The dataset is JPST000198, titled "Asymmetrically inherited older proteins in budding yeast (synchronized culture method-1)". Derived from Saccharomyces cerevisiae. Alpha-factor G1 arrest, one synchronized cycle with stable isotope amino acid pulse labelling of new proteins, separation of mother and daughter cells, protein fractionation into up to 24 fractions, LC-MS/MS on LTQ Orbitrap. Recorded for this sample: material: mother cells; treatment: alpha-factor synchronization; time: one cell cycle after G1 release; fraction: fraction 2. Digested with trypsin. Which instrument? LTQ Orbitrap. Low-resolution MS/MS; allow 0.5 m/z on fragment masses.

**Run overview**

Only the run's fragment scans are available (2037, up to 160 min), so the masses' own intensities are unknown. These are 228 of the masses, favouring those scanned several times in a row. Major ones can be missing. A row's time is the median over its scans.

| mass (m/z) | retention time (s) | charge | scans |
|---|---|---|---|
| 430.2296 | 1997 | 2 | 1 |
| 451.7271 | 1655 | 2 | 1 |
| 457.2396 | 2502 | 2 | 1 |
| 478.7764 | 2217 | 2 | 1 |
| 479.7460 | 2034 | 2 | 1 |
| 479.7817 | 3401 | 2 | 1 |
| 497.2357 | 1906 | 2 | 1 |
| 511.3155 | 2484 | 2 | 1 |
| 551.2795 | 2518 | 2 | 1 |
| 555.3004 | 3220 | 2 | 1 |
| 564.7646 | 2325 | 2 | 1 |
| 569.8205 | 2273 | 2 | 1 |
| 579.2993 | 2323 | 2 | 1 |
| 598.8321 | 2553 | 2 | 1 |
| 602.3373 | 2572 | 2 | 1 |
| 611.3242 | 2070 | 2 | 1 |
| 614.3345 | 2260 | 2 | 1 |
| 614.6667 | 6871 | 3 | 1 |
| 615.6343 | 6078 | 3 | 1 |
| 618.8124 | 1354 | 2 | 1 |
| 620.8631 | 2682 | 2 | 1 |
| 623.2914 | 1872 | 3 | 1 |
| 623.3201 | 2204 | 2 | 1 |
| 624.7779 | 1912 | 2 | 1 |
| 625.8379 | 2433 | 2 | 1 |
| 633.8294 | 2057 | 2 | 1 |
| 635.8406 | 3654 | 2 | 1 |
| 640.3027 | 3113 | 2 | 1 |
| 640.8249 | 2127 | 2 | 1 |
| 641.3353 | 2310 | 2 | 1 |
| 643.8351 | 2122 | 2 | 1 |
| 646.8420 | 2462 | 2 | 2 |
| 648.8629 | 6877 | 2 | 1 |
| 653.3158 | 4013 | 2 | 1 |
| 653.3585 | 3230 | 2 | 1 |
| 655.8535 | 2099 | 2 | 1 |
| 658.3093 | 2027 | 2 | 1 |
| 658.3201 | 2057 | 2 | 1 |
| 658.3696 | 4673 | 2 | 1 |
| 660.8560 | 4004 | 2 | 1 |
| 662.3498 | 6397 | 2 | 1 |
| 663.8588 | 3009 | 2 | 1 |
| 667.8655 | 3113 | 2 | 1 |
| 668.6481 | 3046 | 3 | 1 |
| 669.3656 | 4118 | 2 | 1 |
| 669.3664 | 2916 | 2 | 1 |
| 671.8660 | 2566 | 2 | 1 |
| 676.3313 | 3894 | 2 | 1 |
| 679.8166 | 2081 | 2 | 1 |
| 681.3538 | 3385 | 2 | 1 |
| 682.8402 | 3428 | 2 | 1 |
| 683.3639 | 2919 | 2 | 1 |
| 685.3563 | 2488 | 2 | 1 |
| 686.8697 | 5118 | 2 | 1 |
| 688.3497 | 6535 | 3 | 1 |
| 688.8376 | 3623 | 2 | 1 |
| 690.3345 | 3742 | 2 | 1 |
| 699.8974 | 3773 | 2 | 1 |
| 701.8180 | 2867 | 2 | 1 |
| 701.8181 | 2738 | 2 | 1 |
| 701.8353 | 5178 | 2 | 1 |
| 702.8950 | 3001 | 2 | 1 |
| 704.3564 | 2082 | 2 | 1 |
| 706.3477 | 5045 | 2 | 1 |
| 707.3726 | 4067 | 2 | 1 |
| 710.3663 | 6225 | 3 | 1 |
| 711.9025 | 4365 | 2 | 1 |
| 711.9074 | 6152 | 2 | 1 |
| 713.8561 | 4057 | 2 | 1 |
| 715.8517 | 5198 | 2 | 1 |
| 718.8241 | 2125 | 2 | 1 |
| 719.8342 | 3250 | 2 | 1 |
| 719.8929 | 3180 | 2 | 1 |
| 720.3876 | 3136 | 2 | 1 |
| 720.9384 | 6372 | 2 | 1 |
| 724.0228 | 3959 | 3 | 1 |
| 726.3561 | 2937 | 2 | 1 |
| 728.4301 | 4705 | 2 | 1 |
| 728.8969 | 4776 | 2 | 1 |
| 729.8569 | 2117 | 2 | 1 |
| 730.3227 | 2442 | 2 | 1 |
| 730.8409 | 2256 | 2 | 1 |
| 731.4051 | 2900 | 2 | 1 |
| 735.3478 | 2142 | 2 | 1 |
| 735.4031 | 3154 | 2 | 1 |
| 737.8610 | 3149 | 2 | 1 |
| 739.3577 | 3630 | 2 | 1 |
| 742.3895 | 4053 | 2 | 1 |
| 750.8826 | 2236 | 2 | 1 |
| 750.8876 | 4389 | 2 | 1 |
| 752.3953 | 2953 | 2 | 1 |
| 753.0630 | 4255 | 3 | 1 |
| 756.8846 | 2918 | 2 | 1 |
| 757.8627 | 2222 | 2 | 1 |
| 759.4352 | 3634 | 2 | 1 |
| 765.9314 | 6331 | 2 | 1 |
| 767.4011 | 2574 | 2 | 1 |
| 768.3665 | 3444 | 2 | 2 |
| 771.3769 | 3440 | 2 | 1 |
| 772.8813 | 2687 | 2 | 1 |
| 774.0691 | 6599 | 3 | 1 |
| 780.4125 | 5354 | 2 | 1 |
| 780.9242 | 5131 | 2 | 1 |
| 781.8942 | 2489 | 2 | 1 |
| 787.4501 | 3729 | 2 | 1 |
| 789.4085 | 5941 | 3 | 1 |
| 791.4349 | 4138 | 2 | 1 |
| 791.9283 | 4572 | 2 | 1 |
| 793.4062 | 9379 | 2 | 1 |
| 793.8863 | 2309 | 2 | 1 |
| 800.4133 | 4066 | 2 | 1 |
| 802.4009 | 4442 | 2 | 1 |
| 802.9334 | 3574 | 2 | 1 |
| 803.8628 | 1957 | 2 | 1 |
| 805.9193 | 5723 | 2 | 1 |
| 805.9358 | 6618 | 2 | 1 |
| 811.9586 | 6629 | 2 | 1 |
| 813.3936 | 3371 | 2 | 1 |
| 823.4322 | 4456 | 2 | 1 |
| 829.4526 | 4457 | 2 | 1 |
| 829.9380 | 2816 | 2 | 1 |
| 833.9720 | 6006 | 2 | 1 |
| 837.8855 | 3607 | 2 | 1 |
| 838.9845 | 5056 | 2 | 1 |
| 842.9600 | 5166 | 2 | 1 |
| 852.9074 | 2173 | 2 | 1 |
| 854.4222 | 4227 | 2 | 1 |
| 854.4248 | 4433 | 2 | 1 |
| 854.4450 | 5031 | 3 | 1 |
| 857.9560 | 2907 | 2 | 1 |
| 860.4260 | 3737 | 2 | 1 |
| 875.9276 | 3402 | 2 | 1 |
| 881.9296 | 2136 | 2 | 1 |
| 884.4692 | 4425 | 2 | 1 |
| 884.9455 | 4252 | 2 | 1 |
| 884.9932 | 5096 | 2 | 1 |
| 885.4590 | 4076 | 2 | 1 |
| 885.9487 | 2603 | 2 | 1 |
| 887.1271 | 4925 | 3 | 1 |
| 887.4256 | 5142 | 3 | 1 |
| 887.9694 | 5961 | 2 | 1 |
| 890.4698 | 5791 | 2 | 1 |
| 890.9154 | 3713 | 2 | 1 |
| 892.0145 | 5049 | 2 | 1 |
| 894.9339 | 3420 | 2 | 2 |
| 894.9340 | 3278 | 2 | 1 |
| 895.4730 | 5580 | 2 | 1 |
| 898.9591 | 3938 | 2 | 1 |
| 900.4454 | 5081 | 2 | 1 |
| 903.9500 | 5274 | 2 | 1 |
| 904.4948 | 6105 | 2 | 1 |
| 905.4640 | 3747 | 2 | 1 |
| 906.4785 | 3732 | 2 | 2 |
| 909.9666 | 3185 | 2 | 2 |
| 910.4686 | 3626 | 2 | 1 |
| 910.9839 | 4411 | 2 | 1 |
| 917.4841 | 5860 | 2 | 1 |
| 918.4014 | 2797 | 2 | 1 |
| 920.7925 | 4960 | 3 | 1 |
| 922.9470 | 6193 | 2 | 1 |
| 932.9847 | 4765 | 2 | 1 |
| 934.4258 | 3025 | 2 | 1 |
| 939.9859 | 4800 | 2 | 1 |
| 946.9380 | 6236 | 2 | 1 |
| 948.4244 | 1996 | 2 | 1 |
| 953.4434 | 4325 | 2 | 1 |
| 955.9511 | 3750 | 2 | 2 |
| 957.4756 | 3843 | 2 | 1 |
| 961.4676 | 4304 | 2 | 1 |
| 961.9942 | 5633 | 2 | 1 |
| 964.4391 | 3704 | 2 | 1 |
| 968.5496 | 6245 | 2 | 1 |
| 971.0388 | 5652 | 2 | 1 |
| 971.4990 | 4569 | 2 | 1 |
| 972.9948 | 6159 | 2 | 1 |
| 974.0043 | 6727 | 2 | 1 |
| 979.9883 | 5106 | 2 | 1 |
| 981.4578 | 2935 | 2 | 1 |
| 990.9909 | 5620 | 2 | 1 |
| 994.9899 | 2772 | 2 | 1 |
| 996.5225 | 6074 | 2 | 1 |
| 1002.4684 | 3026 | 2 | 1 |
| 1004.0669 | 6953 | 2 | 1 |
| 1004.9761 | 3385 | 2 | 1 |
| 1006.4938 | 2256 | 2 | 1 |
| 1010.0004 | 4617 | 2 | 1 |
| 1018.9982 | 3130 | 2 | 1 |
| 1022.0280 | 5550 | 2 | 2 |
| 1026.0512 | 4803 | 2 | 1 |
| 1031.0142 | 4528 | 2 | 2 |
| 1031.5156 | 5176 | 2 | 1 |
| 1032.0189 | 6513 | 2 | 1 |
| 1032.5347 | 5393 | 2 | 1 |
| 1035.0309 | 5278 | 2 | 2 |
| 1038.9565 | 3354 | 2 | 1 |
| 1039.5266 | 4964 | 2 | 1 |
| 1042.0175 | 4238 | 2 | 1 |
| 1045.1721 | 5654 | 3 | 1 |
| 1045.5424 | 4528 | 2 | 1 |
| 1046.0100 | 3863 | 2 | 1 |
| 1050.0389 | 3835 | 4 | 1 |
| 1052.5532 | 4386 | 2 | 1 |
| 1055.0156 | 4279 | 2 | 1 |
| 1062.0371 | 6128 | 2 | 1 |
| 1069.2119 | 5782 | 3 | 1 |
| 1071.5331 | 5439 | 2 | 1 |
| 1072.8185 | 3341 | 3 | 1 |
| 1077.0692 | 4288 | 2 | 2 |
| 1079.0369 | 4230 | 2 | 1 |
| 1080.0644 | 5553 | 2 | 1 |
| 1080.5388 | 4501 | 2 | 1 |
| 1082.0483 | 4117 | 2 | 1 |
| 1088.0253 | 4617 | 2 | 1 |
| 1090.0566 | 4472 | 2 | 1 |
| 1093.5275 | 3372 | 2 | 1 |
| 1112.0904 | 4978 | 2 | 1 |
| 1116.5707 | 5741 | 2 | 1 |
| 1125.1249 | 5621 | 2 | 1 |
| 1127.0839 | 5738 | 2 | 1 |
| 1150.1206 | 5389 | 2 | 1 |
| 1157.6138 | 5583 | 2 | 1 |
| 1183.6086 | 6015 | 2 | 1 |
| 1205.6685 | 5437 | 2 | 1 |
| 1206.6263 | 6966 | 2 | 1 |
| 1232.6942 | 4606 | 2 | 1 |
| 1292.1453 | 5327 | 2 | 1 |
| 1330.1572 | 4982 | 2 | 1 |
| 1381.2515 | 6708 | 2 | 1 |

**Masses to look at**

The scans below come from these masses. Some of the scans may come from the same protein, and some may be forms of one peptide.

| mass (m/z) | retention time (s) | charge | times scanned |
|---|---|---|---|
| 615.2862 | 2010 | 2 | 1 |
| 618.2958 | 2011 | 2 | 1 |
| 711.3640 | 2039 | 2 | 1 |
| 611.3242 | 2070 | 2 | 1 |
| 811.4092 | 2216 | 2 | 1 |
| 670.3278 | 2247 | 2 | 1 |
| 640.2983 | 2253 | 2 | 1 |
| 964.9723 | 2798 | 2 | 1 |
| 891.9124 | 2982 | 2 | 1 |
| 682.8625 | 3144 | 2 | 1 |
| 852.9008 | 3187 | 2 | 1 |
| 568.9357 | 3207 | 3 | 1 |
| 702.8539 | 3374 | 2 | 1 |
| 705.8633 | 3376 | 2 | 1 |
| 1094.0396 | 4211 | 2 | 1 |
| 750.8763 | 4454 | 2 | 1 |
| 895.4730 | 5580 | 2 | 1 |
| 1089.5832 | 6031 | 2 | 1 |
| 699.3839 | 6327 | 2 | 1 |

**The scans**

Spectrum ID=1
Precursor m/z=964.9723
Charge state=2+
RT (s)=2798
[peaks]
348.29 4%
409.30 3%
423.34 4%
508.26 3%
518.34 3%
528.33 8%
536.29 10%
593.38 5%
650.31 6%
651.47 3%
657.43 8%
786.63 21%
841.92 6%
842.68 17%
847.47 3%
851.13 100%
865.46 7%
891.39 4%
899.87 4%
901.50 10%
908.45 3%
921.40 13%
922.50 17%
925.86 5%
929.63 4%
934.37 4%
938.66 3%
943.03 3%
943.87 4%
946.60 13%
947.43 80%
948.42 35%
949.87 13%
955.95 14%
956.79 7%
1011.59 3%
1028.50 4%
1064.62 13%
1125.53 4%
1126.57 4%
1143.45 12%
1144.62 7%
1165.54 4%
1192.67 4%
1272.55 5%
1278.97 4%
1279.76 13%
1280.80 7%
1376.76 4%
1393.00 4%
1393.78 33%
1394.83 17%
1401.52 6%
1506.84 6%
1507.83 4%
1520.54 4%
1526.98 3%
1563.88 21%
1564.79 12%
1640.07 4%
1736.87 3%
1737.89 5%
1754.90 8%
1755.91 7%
Identified fragments: -
Top candidate: unidentified

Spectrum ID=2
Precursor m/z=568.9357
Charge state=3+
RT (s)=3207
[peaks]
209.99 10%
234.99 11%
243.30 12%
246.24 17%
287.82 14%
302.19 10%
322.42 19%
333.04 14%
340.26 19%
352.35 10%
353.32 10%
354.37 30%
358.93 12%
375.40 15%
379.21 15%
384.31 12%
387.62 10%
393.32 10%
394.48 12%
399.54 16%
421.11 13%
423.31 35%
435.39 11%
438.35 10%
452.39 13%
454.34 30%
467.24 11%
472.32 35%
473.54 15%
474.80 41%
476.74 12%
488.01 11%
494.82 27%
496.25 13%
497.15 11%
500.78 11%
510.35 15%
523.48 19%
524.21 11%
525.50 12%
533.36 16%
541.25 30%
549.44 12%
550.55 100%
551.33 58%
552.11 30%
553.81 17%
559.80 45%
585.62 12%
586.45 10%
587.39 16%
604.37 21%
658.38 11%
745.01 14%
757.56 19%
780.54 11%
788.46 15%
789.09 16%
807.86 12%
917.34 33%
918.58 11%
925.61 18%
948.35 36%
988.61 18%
Identified fragments: 375.40 [y3 +DLK]; 472.32 [y4 +P]; 788.46 [y7 +AMN]; 948.35 [y8 +C(+57.02)]; 474.80 [y8 2+]; 559.80 [y10 2+ +AV]; 745.01 [y14 2+]; 587.39 [b6]; 658.38 [b7 +A]; 757.56 [b8 +V]; 379.21 [b8 2+]; 917.34 [b9 +C(+57.02)]; 988.61 [b10 +A]; 494.82 [b10 2+]; 454.34 [y4-H2O]
Top candidate: SEVAAEAVC(+57.02)AMNPDLK (near certain)

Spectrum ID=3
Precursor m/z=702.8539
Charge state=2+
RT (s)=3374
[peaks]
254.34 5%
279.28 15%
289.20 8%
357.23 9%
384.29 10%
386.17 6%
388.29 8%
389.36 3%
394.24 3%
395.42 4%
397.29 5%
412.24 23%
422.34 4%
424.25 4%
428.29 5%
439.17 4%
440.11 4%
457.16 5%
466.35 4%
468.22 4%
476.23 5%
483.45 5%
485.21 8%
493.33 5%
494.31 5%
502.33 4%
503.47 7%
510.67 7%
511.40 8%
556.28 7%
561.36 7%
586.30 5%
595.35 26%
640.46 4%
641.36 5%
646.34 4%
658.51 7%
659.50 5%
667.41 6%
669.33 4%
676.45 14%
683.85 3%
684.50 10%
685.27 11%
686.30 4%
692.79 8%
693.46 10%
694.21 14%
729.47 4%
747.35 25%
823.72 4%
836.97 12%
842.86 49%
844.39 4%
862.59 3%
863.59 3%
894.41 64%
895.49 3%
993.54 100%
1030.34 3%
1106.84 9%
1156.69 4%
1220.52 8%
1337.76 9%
Identified fragments: 561.36 [y5]; 676.45 [y6 +D]; 747.35 [y7 +A]; 894.41 [y8 +F]; 993.54 [y9 +V]; 1106.84 [y10 +I]; 1220.52 [y11 +N]; 412.24 [b4]; 511.40 [b5 +V]; 844.39 [b8 +FAD]; 1030.34 [b10 +AD]; 357.23 [y3-H2O]; 394.24 [b4-H2O]; 395.42 [b4-NH3]; 493.33 [b5-H2O]; 494.31 [b5-NH3]; 640.46 [b6-H2O]; 641.36 [b6-NH3]; 384.29 [a4]; 483.45 [a5]; 694.21 [prec-H2O 2+]; 895.49 [y8 isotope]
Top candidate: SPNIVFADADLDK (near certain)

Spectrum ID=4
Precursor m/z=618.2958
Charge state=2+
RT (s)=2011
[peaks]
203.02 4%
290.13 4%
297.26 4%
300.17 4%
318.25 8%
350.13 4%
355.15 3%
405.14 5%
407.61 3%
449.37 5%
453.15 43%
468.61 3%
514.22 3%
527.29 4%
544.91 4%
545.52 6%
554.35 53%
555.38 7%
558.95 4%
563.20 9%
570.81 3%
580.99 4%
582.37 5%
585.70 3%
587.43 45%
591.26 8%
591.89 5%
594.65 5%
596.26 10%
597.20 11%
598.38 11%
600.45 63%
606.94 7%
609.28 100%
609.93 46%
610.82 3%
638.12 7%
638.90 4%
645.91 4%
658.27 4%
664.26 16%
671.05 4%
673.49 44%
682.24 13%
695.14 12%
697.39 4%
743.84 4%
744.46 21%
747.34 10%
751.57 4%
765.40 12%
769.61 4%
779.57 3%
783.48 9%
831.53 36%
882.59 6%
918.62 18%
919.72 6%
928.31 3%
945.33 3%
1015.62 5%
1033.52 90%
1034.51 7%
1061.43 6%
Identified fragments: 673.49 [y5]; 744.46 [y6 +A]; 831.53 [y7 +S]; 918.62 [y8 +S]; 1033.52 [y9 +D]; 318.25 [b3 +TTD]; 563.20 [b6 +SSA]; 1015.62 [y9-H2O]; 300.17 [b3-H2O]; 290.13 [a3]; 609.28 [prec-H2O 2+]; 919.72 [y8 isotope]; 1034.51 [y9 isotope]
Top candidate: TTDSSALTYDR(+6.02) (near certain)

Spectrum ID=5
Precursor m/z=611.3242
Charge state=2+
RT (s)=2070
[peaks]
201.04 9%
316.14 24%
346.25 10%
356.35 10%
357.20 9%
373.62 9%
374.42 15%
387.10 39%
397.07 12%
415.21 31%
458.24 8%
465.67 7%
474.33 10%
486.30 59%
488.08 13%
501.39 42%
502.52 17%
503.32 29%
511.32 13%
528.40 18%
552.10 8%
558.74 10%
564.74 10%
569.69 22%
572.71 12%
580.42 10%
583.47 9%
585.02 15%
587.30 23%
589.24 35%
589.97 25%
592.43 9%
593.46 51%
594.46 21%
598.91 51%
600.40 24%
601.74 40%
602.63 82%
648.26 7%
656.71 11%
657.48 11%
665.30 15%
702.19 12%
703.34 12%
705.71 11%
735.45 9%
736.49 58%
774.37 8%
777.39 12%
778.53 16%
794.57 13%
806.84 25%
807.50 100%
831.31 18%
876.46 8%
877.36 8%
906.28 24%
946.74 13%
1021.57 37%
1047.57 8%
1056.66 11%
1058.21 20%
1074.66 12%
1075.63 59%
Identified fragments: 736.49 [y6]; 807.50 [y7 +A]; 1021.57 [y9 +DV]; 511.32 [y9 2+]; 201.04 [b2 +AE]; 316.14 [b3 +D]; 415.21 [b4 +V]; 486.30 [b5 +A]; 458.24 [a5]; 602.63 [prec-H2O 2+]
Top candidate: AEDVALNEQVK(+6.02) (near certain)

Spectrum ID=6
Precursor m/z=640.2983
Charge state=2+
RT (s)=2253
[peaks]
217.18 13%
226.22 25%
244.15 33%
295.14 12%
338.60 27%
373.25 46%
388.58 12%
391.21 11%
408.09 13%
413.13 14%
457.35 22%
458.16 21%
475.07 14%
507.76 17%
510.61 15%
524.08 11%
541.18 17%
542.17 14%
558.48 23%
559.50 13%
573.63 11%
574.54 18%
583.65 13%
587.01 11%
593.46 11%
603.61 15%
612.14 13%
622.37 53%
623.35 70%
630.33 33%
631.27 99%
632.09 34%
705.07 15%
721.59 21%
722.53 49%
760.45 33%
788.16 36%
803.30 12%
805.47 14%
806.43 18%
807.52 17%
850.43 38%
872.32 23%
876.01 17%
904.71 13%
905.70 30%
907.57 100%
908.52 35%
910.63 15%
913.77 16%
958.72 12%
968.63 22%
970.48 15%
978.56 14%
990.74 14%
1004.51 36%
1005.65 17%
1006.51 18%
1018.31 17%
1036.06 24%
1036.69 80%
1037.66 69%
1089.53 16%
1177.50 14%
Identified fragments: 457.35 [y3 +YLR(+6.02)]; 558.48 [y4 +T]; 721.59 [y5 +Y]; 850.43 [y6 +E]; 907.57 [y7 +G]; 1036.69 [y8 +E]; 583.65 [y9 2+ +E]; 244.15 [b2 +NE]; 373.25 [b3 +E]; 722.53 [b6 +GEY]; 226.22 [b2-H2O]; 413.13 [b4-NH3]; 805.47 [b7-H2O]; 806.43 [b7-NH3]; 631.27 [prec-H2O 2+]; 908.52 [y7 isotope]
Top candidate: NEEGEYTYLR(+6.02) (near certain)

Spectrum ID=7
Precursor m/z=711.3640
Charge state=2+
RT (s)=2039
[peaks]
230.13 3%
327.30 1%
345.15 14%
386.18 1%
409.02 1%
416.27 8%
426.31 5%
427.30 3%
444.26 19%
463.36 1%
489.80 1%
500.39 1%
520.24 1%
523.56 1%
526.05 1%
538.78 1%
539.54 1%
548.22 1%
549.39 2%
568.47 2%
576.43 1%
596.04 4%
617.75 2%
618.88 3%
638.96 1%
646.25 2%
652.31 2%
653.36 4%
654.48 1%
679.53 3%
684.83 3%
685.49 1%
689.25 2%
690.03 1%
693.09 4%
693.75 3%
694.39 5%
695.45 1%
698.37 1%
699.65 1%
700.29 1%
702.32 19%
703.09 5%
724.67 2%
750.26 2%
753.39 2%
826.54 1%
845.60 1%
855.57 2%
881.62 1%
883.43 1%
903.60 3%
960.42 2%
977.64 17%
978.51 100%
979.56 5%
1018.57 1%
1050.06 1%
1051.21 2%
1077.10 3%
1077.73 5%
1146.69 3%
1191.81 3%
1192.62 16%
Identified fragments: 978.51 [y8]; 1077.73 [y9 +V]; 1192.62 [y10 +D]; 230.13 [b2 +TQ]; 345.15 [b3 +D]; 444.26 [b4 +V]; 426.31 [b4-H2O]; 416.27 [a4]; 702.32 [prec-H2O 2+]; 979.56 [y8 isotope]
Top candidate: TQDVPQTELQEK(+6.02) (near certain)

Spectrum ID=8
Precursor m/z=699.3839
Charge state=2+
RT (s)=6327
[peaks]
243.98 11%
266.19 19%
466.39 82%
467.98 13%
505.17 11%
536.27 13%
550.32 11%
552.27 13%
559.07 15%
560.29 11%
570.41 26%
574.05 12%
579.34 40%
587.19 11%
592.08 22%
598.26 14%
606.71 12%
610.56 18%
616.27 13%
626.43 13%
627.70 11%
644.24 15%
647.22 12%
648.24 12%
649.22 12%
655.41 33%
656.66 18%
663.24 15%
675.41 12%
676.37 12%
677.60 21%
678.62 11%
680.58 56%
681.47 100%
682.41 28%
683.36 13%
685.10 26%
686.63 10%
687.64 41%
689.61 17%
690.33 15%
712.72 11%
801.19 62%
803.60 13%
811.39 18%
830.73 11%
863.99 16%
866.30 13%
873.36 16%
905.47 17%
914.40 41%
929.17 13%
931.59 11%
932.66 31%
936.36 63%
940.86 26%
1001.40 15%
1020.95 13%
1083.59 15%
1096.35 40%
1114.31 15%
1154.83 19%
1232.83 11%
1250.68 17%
Identified fragments: 266.19 [y2 +LK(+6.02)]; 466.39 [y4 +SI]; 579.34 [y5 +I]; 936.36 [y8 +DEI]; 1083.59 [y9 +F]; 1154.83 [y10 +A]; 243.98 [b2 +EN]; 932.66 [b8]; 1250.68 [y11-H2O]; 914.40 [b8-H2O]; 1001.40 [b9-H2O]; 690.33 [prec-H2O 2+]
Top candidate: ENAFDEIISILK(+6.02) (near certain)

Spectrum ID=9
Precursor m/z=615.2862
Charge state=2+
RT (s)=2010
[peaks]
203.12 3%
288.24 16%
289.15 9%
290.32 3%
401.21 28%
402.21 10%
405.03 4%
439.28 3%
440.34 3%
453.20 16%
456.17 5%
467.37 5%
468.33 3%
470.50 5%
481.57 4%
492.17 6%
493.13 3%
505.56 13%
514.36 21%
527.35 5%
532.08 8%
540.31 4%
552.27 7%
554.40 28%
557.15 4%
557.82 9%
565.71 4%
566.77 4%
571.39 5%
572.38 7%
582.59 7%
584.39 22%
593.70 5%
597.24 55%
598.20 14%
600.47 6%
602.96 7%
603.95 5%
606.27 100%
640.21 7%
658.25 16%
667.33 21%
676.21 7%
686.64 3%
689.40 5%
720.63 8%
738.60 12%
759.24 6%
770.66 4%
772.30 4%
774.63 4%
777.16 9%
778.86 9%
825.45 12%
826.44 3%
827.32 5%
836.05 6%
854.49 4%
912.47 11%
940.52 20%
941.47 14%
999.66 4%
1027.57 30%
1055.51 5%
Relative to scan 4, the neutral mass is about 6.02 Da lighter. Shifted by that mass: that scan's y5 to 667.33, y6 to 738.60, y7 to 825.45, y8 to 912.47, y9 to 1027.57.
Identified fragments: 453.20 [y3 +YDR]; 554.40 [y4 +T]; 667.33 [y5 +L]; 738.60 [y6 +A]; 825.45 [y7 +S]; 912.47 [y8 +S]; 1027.57 [y9 +D]; 514.36 [y9 2+]; 203.12 [b2 +TT]; 492.17 [b5 +DSS]; 676.21 [b7 +AL]; 777.16 [b8 +T]; 940.52 [b9 +Y]; 1055.51 [b10 +D]; 658.25 [b7-H2O]; 759.24 [b8-H2O]; 606.27 [prec-H2O 2+]; 826.44 [y7 isotope]; 941.47 [b9 isotope]
Top candidate: TTDSSALTYDR (near certain)

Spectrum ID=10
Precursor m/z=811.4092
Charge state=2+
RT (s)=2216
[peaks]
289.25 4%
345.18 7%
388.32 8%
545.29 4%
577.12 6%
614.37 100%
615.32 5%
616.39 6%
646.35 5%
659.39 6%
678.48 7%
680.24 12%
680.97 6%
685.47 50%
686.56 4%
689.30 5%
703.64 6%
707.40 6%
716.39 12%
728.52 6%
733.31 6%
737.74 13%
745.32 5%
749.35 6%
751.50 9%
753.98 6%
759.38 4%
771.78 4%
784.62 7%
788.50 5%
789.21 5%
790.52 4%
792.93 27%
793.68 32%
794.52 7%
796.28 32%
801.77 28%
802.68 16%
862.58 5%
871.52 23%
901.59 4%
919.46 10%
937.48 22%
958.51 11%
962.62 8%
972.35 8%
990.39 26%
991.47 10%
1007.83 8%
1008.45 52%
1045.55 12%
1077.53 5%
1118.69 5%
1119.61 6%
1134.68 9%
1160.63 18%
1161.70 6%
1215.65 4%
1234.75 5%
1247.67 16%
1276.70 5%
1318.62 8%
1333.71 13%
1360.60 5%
Identified fragments: -
Top candidate: unknown

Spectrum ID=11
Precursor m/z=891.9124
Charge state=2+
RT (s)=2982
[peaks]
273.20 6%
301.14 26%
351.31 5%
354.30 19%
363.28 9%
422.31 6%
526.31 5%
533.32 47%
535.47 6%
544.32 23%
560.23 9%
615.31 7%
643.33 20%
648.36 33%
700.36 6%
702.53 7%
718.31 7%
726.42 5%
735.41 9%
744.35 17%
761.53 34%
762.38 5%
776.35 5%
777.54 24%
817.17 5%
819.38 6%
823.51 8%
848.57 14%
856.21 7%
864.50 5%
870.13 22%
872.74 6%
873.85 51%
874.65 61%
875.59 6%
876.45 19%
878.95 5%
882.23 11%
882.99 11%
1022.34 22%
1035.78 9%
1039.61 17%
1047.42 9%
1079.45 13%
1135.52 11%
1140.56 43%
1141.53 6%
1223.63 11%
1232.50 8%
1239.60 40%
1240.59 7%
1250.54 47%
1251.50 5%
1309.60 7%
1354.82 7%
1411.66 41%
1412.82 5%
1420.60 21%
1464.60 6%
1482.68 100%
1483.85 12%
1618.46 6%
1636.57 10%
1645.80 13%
Identified fragments: 363.28 [y3 +TDK]; 533.32 [y5 +GI]; 648.36 [y6 +D]; 876.45 [y8 +DI]; 1039.61 [y9 +Y]; 1140.56 [y10 +T]; 1239.60 [y11 +V]; 1411.66 [y13 +GD]; 1482.68 [y14 +A]; 1645.80 [y15 +Y]; 823.51 [y15 2+]; 301.14 [b2 +HY]; 544.32 [b5 +AGD]; 643.33 [b6 +V]; 744.35 [b7 +T]; 1022.34 [b9 +YD]; 1135.52 [b10 +I]; 1250.54 [b11 +D]; 1420.60 [b13 +GI]; 1464.60 [y14-H2O]; 354.30 [b3-H2O]; 526.31 [b5-H2O]; 726.42 [b7-H2O]; 1232.50 [b11-H2O]; 273.20 [a2]; 615.31 [a6]; 761.53 [y7 or b14 2+]; 1141.53 [y10 isotope]; 1240.59 [y11 isotope]; 1251.50 [b11 isotope]; 1412.82 [y13 isotope]; 1483.85 [y14 isotope]
Top candidate: HYAGDVTYDIDGITDK (near certain)

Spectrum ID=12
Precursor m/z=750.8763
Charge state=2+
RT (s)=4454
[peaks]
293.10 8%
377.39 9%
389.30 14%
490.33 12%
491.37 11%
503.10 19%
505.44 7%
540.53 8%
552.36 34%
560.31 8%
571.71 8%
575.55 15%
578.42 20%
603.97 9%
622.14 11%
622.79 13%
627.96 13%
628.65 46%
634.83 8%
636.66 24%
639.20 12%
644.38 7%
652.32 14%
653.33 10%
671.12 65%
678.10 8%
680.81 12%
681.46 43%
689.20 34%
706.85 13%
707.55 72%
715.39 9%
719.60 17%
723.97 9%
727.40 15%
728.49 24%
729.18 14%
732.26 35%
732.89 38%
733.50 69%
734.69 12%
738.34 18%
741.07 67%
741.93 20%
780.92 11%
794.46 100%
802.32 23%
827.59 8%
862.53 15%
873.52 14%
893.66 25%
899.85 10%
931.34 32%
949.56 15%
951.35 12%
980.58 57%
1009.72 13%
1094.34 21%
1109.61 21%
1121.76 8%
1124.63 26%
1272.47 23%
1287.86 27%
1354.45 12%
Identified fragments: 389.30 [y3 +IEK]; 552.36 [y4 +Y]; 681.46 [y5 +E]; 794.46 [y6 +I]; 893.66 [y7 +V]; 980.58 [y8 +S]; 1109.61 [y9 +E]; 707.55 [b6]; 949.56 [b8 +IE]
Top candidate: EVYESVIEYIEK (near certain)

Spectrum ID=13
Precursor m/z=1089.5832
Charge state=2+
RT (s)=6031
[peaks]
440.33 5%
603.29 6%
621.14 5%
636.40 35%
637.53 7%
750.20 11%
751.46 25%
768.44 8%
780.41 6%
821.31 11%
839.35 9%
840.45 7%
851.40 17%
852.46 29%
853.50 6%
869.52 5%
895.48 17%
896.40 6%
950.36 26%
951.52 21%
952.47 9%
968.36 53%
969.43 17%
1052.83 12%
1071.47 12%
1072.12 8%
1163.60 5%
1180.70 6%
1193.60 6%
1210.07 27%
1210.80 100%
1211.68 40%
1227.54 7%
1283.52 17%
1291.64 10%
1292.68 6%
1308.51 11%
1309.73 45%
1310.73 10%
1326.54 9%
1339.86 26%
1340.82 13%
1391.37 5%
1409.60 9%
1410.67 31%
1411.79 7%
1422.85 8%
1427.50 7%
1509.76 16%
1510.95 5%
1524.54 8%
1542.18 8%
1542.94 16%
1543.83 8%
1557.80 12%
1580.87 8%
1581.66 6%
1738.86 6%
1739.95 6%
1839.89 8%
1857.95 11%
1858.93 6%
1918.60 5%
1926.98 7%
Identified fragments: -
Top candidate: unassigned

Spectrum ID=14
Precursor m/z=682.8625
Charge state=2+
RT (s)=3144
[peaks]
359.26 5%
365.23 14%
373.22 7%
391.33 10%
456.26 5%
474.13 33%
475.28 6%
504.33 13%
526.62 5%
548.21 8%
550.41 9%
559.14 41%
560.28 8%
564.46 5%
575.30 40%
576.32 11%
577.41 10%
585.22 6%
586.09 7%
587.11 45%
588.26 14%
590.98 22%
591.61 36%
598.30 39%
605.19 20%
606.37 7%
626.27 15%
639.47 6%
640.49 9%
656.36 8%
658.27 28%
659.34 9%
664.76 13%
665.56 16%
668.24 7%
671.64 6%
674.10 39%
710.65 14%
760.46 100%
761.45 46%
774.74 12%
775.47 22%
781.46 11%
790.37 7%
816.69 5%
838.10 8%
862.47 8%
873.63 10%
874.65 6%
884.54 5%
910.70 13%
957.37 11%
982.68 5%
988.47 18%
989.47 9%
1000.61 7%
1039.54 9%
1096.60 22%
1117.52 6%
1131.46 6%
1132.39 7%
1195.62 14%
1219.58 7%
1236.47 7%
Identified fragments: 988.47 [b9]; 674.10 [prec-H2O 2+]; 989.47 [b9 isotope]
Top candidate: FGRNLVSLTDDK (very likely)

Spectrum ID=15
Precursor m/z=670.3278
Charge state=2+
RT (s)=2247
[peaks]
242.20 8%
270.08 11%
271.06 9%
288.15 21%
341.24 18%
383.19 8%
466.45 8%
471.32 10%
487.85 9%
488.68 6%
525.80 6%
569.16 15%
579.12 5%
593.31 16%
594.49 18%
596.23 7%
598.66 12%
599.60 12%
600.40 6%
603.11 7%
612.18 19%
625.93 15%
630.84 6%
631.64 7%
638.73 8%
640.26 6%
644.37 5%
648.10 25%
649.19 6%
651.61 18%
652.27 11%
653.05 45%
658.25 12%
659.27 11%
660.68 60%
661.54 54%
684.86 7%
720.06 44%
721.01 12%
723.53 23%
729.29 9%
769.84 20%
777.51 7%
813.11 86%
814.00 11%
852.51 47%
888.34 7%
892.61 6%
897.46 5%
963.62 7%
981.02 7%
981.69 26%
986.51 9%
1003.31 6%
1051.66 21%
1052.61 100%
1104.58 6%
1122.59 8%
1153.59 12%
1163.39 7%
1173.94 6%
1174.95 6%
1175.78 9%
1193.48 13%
Identified fragments: 466.45 [y4]; 594.49 [y5 +Q]; 723.53 [y6 +E]; 852.51 [y7 +E]; 981.69 [y8 +E]; 1052.61 [y9 +A]; 1153.59 [y10 +T]; 288.15 [b2 +WT]; 1003.31 [b8]; 963.62 [y8-H2O]; 270.08 [b2-H2O]; 341.24 [b3-H2O]; 986.51 [b8-NH3]
Top candidate: WTAEEEQELAK(+6.02) (near certain)

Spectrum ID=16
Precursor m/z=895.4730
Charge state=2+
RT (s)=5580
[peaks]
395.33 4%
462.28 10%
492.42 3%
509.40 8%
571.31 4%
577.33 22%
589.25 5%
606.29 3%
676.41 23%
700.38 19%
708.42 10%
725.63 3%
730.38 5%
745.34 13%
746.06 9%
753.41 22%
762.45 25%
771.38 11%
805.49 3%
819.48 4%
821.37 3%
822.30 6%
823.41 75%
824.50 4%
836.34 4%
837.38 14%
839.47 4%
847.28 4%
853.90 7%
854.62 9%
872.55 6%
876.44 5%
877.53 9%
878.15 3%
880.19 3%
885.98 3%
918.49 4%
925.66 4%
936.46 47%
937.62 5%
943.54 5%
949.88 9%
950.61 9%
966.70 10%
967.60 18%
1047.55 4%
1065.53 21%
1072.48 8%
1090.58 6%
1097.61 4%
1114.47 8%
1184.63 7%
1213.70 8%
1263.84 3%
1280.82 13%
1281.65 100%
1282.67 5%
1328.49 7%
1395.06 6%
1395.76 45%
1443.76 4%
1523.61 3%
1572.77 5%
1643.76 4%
Identified fragments: 854.62 [y7]; 837.38 [b7]; 936.46 [b8 +V]; 1643.76 [y14-NH3]; 819.48 [b7-H2O]; 918.49 [b8-H2O]; 1065.53 [b9-H2O]; 1443.76 [b12-H2O]; 937.62 [b8 isotope]
Top candidate: EDVFSKMVFHKIGPR (toss-up)

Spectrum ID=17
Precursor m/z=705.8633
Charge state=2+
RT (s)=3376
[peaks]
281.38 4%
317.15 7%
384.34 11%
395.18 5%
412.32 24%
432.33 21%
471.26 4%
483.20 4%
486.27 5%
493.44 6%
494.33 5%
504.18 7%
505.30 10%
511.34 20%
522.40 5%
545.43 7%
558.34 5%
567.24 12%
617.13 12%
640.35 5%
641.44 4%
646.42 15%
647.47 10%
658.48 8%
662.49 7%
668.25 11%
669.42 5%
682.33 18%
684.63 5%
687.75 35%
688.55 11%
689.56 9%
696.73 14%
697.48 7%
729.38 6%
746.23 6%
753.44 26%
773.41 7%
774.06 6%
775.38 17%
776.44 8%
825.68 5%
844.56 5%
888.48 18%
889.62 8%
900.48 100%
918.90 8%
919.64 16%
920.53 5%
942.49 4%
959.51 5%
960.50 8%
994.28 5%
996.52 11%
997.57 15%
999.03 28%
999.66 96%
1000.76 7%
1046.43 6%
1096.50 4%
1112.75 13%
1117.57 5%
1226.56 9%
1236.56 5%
Compared with scan 3, the neutral mass is about 6.02 Da heavier. Shared peaks include scan 3's b4, b5 and b8. Shifted by that mass: scan 3's y5 to 567.24, y6 to 682.33, y7 to 753.44, y8 to 900.48, y9 to 999.66.
Identified fragments: 567.24 [y5]; 682.33 [y6 +D]; 753.44 [y7 +A]; 900.48 [y8 +F]; 999.66 [y9 +V]; 1112.75 [y10 +I]; 1226.56 [y11 +N]; 662.49 [y12 2+ +P]; 412.32 [b4]; 511.34 [b5 +V]; 658.48 [b6 +F]; 729.38 [b7 +A]; 844.56 [b8 +D]; 395.18 [b4-NH3]; 493.44 [b5-H2O]; 640.35 [b6-H2O]; 384.34 [a4]; 483.20 [a5]; 696.73 [prec-H2O 2+]; 1000.76 [y9 isotope]
Top candidate: SPNIVFADADLDK(+6.02) (near certain)

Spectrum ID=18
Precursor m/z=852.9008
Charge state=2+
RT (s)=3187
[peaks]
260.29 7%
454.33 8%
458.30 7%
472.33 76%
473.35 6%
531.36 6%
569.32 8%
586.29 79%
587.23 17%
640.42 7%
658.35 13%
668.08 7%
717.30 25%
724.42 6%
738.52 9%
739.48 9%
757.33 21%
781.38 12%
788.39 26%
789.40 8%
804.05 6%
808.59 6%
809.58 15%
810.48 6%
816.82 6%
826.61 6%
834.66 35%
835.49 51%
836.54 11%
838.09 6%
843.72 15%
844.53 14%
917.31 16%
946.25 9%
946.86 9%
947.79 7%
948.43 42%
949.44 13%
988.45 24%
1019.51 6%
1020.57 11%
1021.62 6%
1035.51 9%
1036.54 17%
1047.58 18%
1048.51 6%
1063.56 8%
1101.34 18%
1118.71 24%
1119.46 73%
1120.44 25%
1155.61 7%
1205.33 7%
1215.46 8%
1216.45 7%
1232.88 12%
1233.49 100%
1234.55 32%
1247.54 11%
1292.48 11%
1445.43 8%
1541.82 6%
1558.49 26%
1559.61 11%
Same neutral mass as scan 2, at another charge and at about the same time. The peaks in common include that scan's b6, b7, b8, b9, b10, y4, y7 and y8.
Identified fragments: 260.29 [y2 +LK]; 472.33 [y4 +PD]; 586.29 [y5 +N]; 717.30 [y6 +M]; 788.39 [y7 +A]; 948.43 [y8 +C(+57.02)]; 1047.58 [y9 +V]; 1247.54 [y11 +EA]; 809.58 [y15 2+]; 458.30 [b5]; 587.23 [b6 +E]; 658.35 [b7 +A]; 757.33 [b8 +V]; 917.31 [b9 +C(+57.02)]; 988.45 [b10 +A]; 1119.46 [b11 +M]; 1233.49 [b12 +N]; 454.33 [y4-H2O]; 640.42 [b7-H2O]; 1215.46 [b12-H2O]; 843.72 [prec-H2O 2+]; 473.35 [y4 isotope]; 789.40 [y7 isotope]; 949.44 [y8 isotope]; 1048.51 [y9 isotope]; 1120.44 [b11 isotope]; 1234.55 [b12 isotope]
Top candidate: SEVAAEAVC(+57.02)AMNPDLK (near certain)

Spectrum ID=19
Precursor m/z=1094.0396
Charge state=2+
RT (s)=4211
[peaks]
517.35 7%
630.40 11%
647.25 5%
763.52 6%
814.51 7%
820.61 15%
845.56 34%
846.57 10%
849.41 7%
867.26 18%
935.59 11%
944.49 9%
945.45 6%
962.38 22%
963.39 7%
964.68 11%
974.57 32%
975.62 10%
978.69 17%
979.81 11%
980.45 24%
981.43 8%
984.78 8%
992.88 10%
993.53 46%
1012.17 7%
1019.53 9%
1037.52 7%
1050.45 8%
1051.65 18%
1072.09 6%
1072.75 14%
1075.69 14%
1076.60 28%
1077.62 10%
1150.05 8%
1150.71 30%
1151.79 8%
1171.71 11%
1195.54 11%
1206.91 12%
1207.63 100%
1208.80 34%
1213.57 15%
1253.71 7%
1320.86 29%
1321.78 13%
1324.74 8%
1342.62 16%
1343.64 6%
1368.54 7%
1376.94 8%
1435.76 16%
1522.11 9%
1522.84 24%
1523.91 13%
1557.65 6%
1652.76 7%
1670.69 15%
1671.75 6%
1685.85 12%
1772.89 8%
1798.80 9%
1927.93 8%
Identified fragments: 1150.71 [y10]; 1207.63 [y11 +G]; 1320.86 [y12 +I]; 1435.76 [y13 +D]; 1522.84 [y14 +S]; 1685.85 [y15 +Y]; 1772.89 [y16 +S]; 1050.45 [y19 2+ +PTE]; 867.26 [b8]; 1037.52 [b10 +IG]; 1075.69 [y9-H2O]; 647.25 [b6-H2O]; 849.41 [b8-H2O]; 962.38 [b9-H2O]; 1019.53 [b10-H2O]; 980.45 [b9 or y8]; 1076.60 [y9-NH3 or b11-H2O]; 963.39 [b9-H2O isotope]; 1151.79 [y10 isotope]; 1208.80 [y11 isotope]; 1321.78 [y12 isotope]; 1523.91 [y14 isotope]
Top candidate: SPTESYSDIGGLESQIQEIK(+6.02) (very likely)

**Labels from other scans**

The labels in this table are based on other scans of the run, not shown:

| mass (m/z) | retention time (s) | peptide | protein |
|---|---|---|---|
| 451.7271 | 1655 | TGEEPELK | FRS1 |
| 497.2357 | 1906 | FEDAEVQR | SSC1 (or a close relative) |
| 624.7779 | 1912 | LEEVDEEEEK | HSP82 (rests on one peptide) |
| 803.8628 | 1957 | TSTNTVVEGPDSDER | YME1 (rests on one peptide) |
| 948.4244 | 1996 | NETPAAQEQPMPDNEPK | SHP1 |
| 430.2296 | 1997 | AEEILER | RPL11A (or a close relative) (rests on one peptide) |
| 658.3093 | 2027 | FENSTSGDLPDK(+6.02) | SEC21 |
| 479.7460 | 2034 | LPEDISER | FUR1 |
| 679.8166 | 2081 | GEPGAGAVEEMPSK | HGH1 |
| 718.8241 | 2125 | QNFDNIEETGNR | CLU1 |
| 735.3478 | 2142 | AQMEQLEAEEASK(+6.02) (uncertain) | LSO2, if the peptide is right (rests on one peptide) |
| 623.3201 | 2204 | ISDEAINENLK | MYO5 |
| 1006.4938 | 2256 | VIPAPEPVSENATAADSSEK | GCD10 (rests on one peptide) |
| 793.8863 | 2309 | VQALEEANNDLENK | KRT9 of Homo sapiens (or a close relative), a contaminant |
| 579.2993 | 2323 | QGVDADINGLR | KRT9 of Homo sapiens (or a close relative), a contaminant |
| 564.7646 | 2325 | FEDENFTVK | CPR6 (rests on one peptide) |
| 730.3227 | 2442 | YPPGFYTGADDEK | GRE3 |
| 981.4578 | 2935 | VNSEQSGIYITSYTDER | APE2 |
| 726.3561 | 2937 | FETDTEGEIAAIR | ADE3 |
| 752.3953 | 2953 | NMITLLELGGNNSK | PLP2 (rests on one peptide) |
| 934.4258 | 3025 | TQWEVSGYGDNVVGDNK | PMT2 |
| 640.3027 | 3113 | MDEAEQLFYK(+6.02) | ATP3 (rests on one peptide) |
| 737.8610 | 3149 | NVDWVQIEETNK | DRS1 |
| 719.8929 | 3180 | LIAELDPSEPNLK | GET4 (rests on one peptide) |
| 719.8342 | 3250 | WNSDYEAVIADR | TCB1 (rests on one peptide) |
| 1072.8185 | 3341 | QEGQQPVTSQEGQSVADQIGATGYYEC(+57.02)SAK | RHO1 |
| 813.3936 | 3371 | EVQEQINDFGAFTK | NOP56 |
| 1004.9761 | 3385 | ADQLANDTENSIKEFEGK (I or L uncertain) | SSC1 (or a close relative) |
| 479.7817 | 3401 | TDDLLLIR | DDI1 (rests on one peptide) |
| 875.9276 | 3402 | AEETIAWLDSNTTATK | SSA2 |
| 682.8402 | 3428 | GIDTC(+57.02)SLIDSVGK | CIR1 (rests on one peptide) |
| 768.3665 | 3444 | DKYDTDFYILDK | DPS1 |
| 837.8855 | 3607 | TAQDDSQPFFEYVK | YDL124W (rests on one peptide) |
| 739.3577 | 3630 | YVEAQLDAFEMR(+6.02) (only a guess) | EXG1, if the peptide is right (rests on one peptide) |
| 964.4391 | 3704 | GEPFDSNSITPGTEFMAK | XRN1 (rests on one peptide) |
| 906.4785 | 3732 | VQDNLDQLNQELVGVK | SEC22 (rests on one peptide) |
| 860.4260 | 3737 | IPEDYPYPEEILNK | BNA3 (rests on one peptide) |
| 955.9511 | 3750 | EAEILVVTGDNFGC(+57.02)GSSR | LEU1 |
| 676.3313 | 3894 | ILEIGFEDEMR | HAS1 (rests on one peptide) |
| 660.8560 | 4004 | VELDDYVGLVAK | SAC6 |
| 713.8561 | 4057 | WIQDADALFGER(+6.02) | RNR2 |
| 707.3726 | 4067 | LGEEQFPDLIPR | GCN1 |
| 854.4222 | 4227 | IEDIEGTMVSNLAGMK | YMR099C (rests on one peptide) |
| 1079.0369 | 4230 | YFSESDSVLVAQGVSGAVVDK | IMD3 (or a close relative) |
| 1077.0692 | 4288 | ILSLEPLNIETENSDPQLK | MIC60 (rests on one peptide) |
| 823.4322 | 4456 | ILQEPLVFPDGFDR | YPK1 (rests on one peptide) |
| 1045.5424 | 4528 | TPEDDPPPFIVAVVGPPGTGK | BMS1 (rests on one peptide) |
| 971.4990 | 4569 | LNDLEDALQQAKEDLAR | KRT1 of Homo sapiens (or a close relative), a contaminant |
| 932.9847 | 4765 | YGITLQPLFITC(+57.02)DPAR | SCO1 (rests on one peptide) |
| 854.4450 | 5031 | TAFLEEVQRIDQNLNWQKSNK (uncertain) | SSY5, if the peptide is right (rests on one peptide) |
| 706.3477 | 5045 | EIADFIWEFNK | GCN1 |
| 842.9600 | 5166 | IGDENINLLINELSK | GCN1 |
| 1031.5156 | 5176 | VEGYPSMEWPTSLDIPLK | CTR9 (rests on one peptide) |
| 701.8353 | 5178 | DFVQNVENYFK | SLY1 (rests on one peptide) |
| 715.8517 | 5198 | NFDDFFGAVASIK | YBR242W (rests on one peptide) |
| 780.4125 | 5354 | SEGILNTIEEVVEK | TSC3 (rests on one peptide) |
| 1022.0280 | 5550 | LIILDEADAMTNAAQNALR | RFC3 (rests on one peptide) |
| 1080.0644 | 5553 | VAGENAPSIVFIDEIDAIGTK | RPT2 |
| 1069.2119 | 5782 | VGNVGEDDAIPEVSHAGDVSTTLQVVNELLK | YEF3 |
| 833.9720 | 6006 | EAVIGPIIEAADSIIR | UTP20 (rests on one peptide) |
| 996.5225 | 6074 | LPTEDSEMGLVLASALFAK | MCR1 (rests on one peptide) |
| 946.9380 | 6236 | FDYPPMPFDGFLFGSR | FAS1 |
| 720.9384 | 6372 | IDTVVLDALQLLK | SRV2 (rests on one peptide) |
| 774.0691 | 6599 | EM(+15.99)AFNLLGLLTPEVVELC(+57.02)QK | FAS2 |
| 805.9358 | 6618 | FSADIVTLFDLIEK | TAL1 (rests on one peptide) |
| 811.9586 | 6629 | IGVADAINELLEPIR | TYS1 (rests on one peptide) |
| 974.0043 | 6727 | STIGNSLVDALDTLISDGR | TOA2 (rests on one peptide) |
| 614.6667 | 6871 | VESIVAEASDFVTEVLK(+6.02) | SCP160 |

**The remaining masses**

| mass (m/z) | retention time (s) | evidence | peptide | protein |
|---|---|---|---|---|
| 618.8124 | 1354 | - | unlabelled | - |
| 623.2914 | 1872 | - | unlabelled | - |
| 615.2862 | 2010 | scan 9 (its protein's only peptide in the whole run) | TTDSSALTYDR | PRE9 (rests on one peptide) |
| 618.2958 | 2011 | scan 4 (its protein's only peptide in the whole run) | TTDSSALTYDR(+6.02) | PRE9 (rests on one peptide) |
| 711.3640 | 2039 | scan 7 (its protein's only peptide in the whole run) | TQDVPQTELQEK(+6.02) | UTP14 (rests on one peptide) |
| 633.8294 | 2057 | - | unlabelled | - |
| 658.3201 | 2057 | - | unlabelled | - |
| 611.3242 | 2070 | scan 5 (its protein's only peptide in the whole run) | AEDVALNEQVK(+6.02) | NAS6 (rests on one peptide) |
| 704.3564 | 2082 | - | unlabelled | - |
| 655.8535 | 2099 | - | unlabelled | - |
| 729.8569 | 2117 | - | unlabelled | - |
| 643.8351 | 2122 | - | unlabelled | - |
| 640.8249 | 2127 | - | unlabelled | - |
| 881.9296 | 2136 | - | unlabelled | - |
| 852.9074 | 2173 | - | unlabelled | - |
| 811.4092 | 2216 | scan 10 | unlabelled | - |
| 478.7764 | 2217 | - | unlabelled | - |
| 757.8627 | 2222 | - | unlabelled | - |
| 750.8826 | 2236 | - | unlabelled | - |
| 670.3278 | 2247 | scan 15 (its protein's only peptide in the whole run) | WTAEEEQELAK(+6.02) | REB1 (rests on one peptide) |
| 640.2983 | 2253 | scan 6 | NEEGEYTYLR(+6.02) | SPT16 |
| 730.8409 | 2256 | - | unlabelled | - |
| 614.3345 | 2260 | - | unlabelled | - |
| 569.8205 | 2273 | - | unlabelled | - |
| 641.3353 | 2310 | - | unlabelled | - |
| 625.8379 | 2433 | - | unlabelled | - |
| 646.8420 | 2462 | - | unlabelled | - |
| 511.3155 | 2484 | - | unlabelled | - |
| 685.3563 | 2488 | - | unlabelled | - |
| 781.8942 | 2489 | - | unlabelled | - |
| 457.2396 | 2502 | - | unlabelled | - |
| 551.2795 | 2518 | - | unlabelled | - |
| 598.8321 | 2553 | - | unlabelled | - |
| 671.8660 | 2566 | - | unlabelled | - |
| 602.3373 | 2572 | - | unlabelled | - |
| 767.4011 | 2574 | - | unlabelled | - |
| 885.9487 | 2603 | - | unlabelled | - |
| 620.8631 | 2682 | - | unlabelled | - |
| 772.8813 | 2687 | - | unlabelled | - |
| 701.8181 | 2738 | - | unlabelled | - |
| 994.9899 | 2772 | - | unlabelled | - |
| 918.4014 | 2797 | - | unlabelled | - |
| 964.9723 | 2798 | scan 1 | unlabelled | - |
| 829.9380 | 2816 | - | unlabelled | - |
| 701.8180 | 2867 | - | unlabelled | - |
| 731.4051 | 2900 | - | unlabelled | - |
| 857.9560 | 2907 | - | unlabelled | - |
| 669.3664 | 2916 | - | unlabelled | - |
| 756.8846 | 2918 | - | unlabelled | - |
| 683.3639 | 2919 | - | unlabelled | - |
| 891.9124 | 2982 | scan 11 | HYAGDVTYDIDGITDK | MYO5 |
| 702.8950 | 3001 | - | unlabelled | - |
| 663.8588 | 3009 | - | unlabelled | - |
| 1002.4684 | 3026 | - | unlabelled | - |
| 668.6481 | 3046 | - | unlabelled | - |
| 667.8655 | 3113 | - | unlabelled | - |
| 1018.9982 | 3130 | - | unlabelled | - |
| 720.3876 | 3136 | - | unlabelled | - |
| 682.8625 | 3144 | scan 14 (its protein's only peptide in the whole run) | FGRNLVSLTDDK | LST7 (rests on one peptide) |
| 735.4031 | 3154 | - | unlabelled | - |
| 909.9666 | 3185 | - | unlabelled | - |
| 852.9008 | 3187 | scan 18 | SEVAAEAVC(+57.02)AMNPDLK | UBA1 |
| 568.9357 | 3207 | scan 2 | SEVAAEAVC(+57.02)AMNPDLK | UBA1 |
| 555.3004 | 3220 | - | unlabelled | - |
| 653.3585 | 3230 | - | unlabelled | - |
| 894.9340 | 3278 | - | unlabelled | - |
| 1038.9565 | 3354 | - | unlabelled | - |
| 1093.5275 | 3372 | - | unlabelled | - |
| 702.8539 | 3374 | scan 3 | SPNIVFADADLDK | ALD5 |
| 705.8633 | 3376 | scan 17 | SPNIVFADADLDK(+6.02) | ALD5 |
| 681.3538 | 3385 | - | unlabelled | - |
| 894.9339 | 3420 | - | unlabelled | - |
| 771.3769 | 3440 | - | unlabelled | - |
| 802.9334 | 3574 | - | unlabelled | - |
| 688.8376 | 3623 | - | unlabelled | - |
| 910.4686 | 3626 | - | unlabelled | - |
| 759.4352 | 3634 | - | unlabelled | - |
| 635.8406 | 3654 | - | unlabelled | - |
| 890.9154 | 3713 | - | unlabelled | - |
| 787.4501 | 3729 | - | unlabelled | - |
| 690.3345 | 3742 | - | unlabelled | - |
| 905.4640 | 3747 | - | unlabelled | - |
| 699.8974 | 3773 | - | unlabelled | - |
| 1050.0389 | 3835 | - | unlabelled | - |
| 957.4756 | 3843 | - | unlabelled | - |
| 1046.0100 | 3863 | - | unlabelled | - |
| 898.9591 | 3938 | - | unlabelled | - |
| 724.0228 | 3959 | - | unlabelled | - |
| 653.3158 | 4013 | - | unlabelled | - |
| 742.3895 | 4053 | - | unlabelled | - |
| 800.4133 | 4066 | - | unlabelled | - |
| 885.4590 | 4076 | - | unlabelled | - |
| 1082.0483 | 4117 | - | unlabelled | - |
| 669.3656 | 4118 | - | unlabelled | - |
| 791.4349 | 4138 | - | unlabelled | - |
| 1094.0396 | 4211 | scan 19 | SPTESYSDIGGLESQIQEIK(+6.02) | RPT2 |
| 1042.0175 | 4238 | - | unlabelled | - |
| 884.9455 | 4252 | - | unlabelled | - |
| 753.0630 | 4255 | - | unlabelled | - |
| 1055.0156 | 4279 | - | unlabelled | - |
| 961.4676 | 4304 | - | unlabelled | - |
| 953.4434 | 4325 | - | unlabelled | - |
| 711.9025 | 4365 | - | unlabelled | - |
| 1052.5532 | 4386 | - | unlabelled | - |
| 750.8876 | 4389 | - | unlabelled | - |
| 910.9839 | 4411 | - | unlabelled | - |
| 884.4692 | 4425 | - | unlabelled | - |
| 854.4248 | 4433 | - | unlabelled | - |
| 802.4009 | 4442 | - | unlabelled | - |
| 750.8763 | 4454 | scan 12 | EVYESVIEYIEK | SPT16 |
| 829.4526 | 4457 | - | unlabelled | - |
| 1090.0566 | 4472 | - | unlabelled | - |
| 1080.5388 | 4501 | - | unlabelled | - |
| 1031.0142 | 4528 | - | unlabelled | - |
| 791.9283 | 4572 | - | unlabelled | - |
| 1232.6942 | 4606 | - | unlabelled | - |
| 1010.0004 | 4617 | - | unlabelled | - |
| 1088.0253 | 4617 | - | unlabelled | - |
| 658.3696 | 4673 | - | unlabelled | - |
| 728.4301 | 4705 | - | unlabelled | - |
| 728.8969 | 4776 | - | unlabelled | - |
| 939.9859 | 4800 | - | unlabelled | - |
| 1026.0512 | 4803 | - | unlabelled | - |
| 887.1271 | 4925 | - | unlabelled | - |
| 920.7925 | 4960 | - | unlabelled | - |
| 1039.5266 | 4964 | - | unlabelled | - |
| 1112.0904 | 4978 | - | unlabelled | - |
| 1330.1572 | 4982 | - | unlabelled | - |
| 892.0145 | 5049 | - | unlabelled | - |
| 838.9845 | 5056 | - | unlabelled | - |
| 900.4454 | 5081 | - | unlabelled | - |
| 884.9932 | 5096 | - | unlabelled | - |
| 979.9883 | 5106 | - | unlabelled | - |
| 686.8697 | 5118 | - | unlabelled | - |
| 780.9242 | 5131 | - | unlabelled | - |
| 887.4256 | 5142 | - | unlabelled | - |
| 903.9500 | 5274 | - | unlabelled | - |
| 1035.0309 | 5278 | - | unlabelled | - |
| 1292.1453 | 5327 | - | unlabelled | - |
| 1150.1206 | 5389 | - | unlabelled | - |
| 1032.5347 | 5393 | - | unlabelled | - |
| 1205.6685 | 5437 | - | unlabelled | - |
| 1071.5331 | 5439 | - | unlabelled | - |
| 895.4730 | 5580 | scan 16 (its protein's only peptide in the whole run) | EDVFSKMVFHKIGPR (uncertain) | SSM4, if the peptide is right (rests on one peptide) |
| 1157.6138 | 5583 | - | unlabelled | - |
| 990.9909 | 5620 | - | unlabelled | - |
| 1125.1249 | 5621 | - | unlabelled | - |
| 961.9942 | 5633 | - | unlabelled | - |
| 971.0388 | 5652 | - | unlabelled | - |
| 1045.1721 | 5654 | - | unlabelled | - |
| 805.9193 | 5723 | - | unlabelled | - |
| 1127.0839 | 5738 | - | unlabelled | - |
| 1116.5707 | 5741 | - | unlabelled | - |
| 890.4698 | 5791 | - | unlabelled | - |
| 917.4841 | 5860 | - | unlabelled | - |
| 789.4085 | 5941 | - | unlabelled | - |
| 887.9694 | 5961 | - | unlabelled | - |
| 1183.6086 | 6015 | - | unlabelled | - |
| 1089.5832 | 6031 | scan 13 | unlabelled | - |
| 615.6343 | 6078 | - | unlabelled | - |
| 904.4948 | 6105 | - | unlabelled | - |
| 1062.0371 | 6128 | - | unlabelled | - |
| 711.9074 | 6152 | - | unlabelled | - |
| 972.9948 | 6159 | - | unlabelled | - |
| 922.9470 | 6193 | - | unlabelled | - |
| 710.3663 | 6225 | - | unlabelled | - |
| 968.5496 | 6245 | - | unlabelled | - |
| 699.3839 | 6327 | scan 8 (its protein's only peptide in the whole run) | ENAFDEIISILK(+6.02) | SWI4 (rests on one peptide) |
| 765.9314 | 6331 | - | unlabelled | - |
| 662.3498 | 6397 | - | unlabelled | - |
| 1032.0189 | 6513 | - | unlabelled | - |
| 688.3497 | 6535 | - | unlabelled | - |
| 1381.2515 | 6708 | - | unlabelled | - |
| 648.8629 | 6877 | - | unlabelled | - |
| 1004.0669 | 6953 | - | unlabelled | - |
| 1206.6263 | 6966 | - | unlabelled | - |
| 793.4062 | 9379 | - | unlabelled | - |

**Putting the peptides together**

- Scans 6 and 12: 2 peptides of FACT complex subunit SPT16 (SPT16, P32558). These scans cover residues 340-351 and 584-593 of its 1035 residues.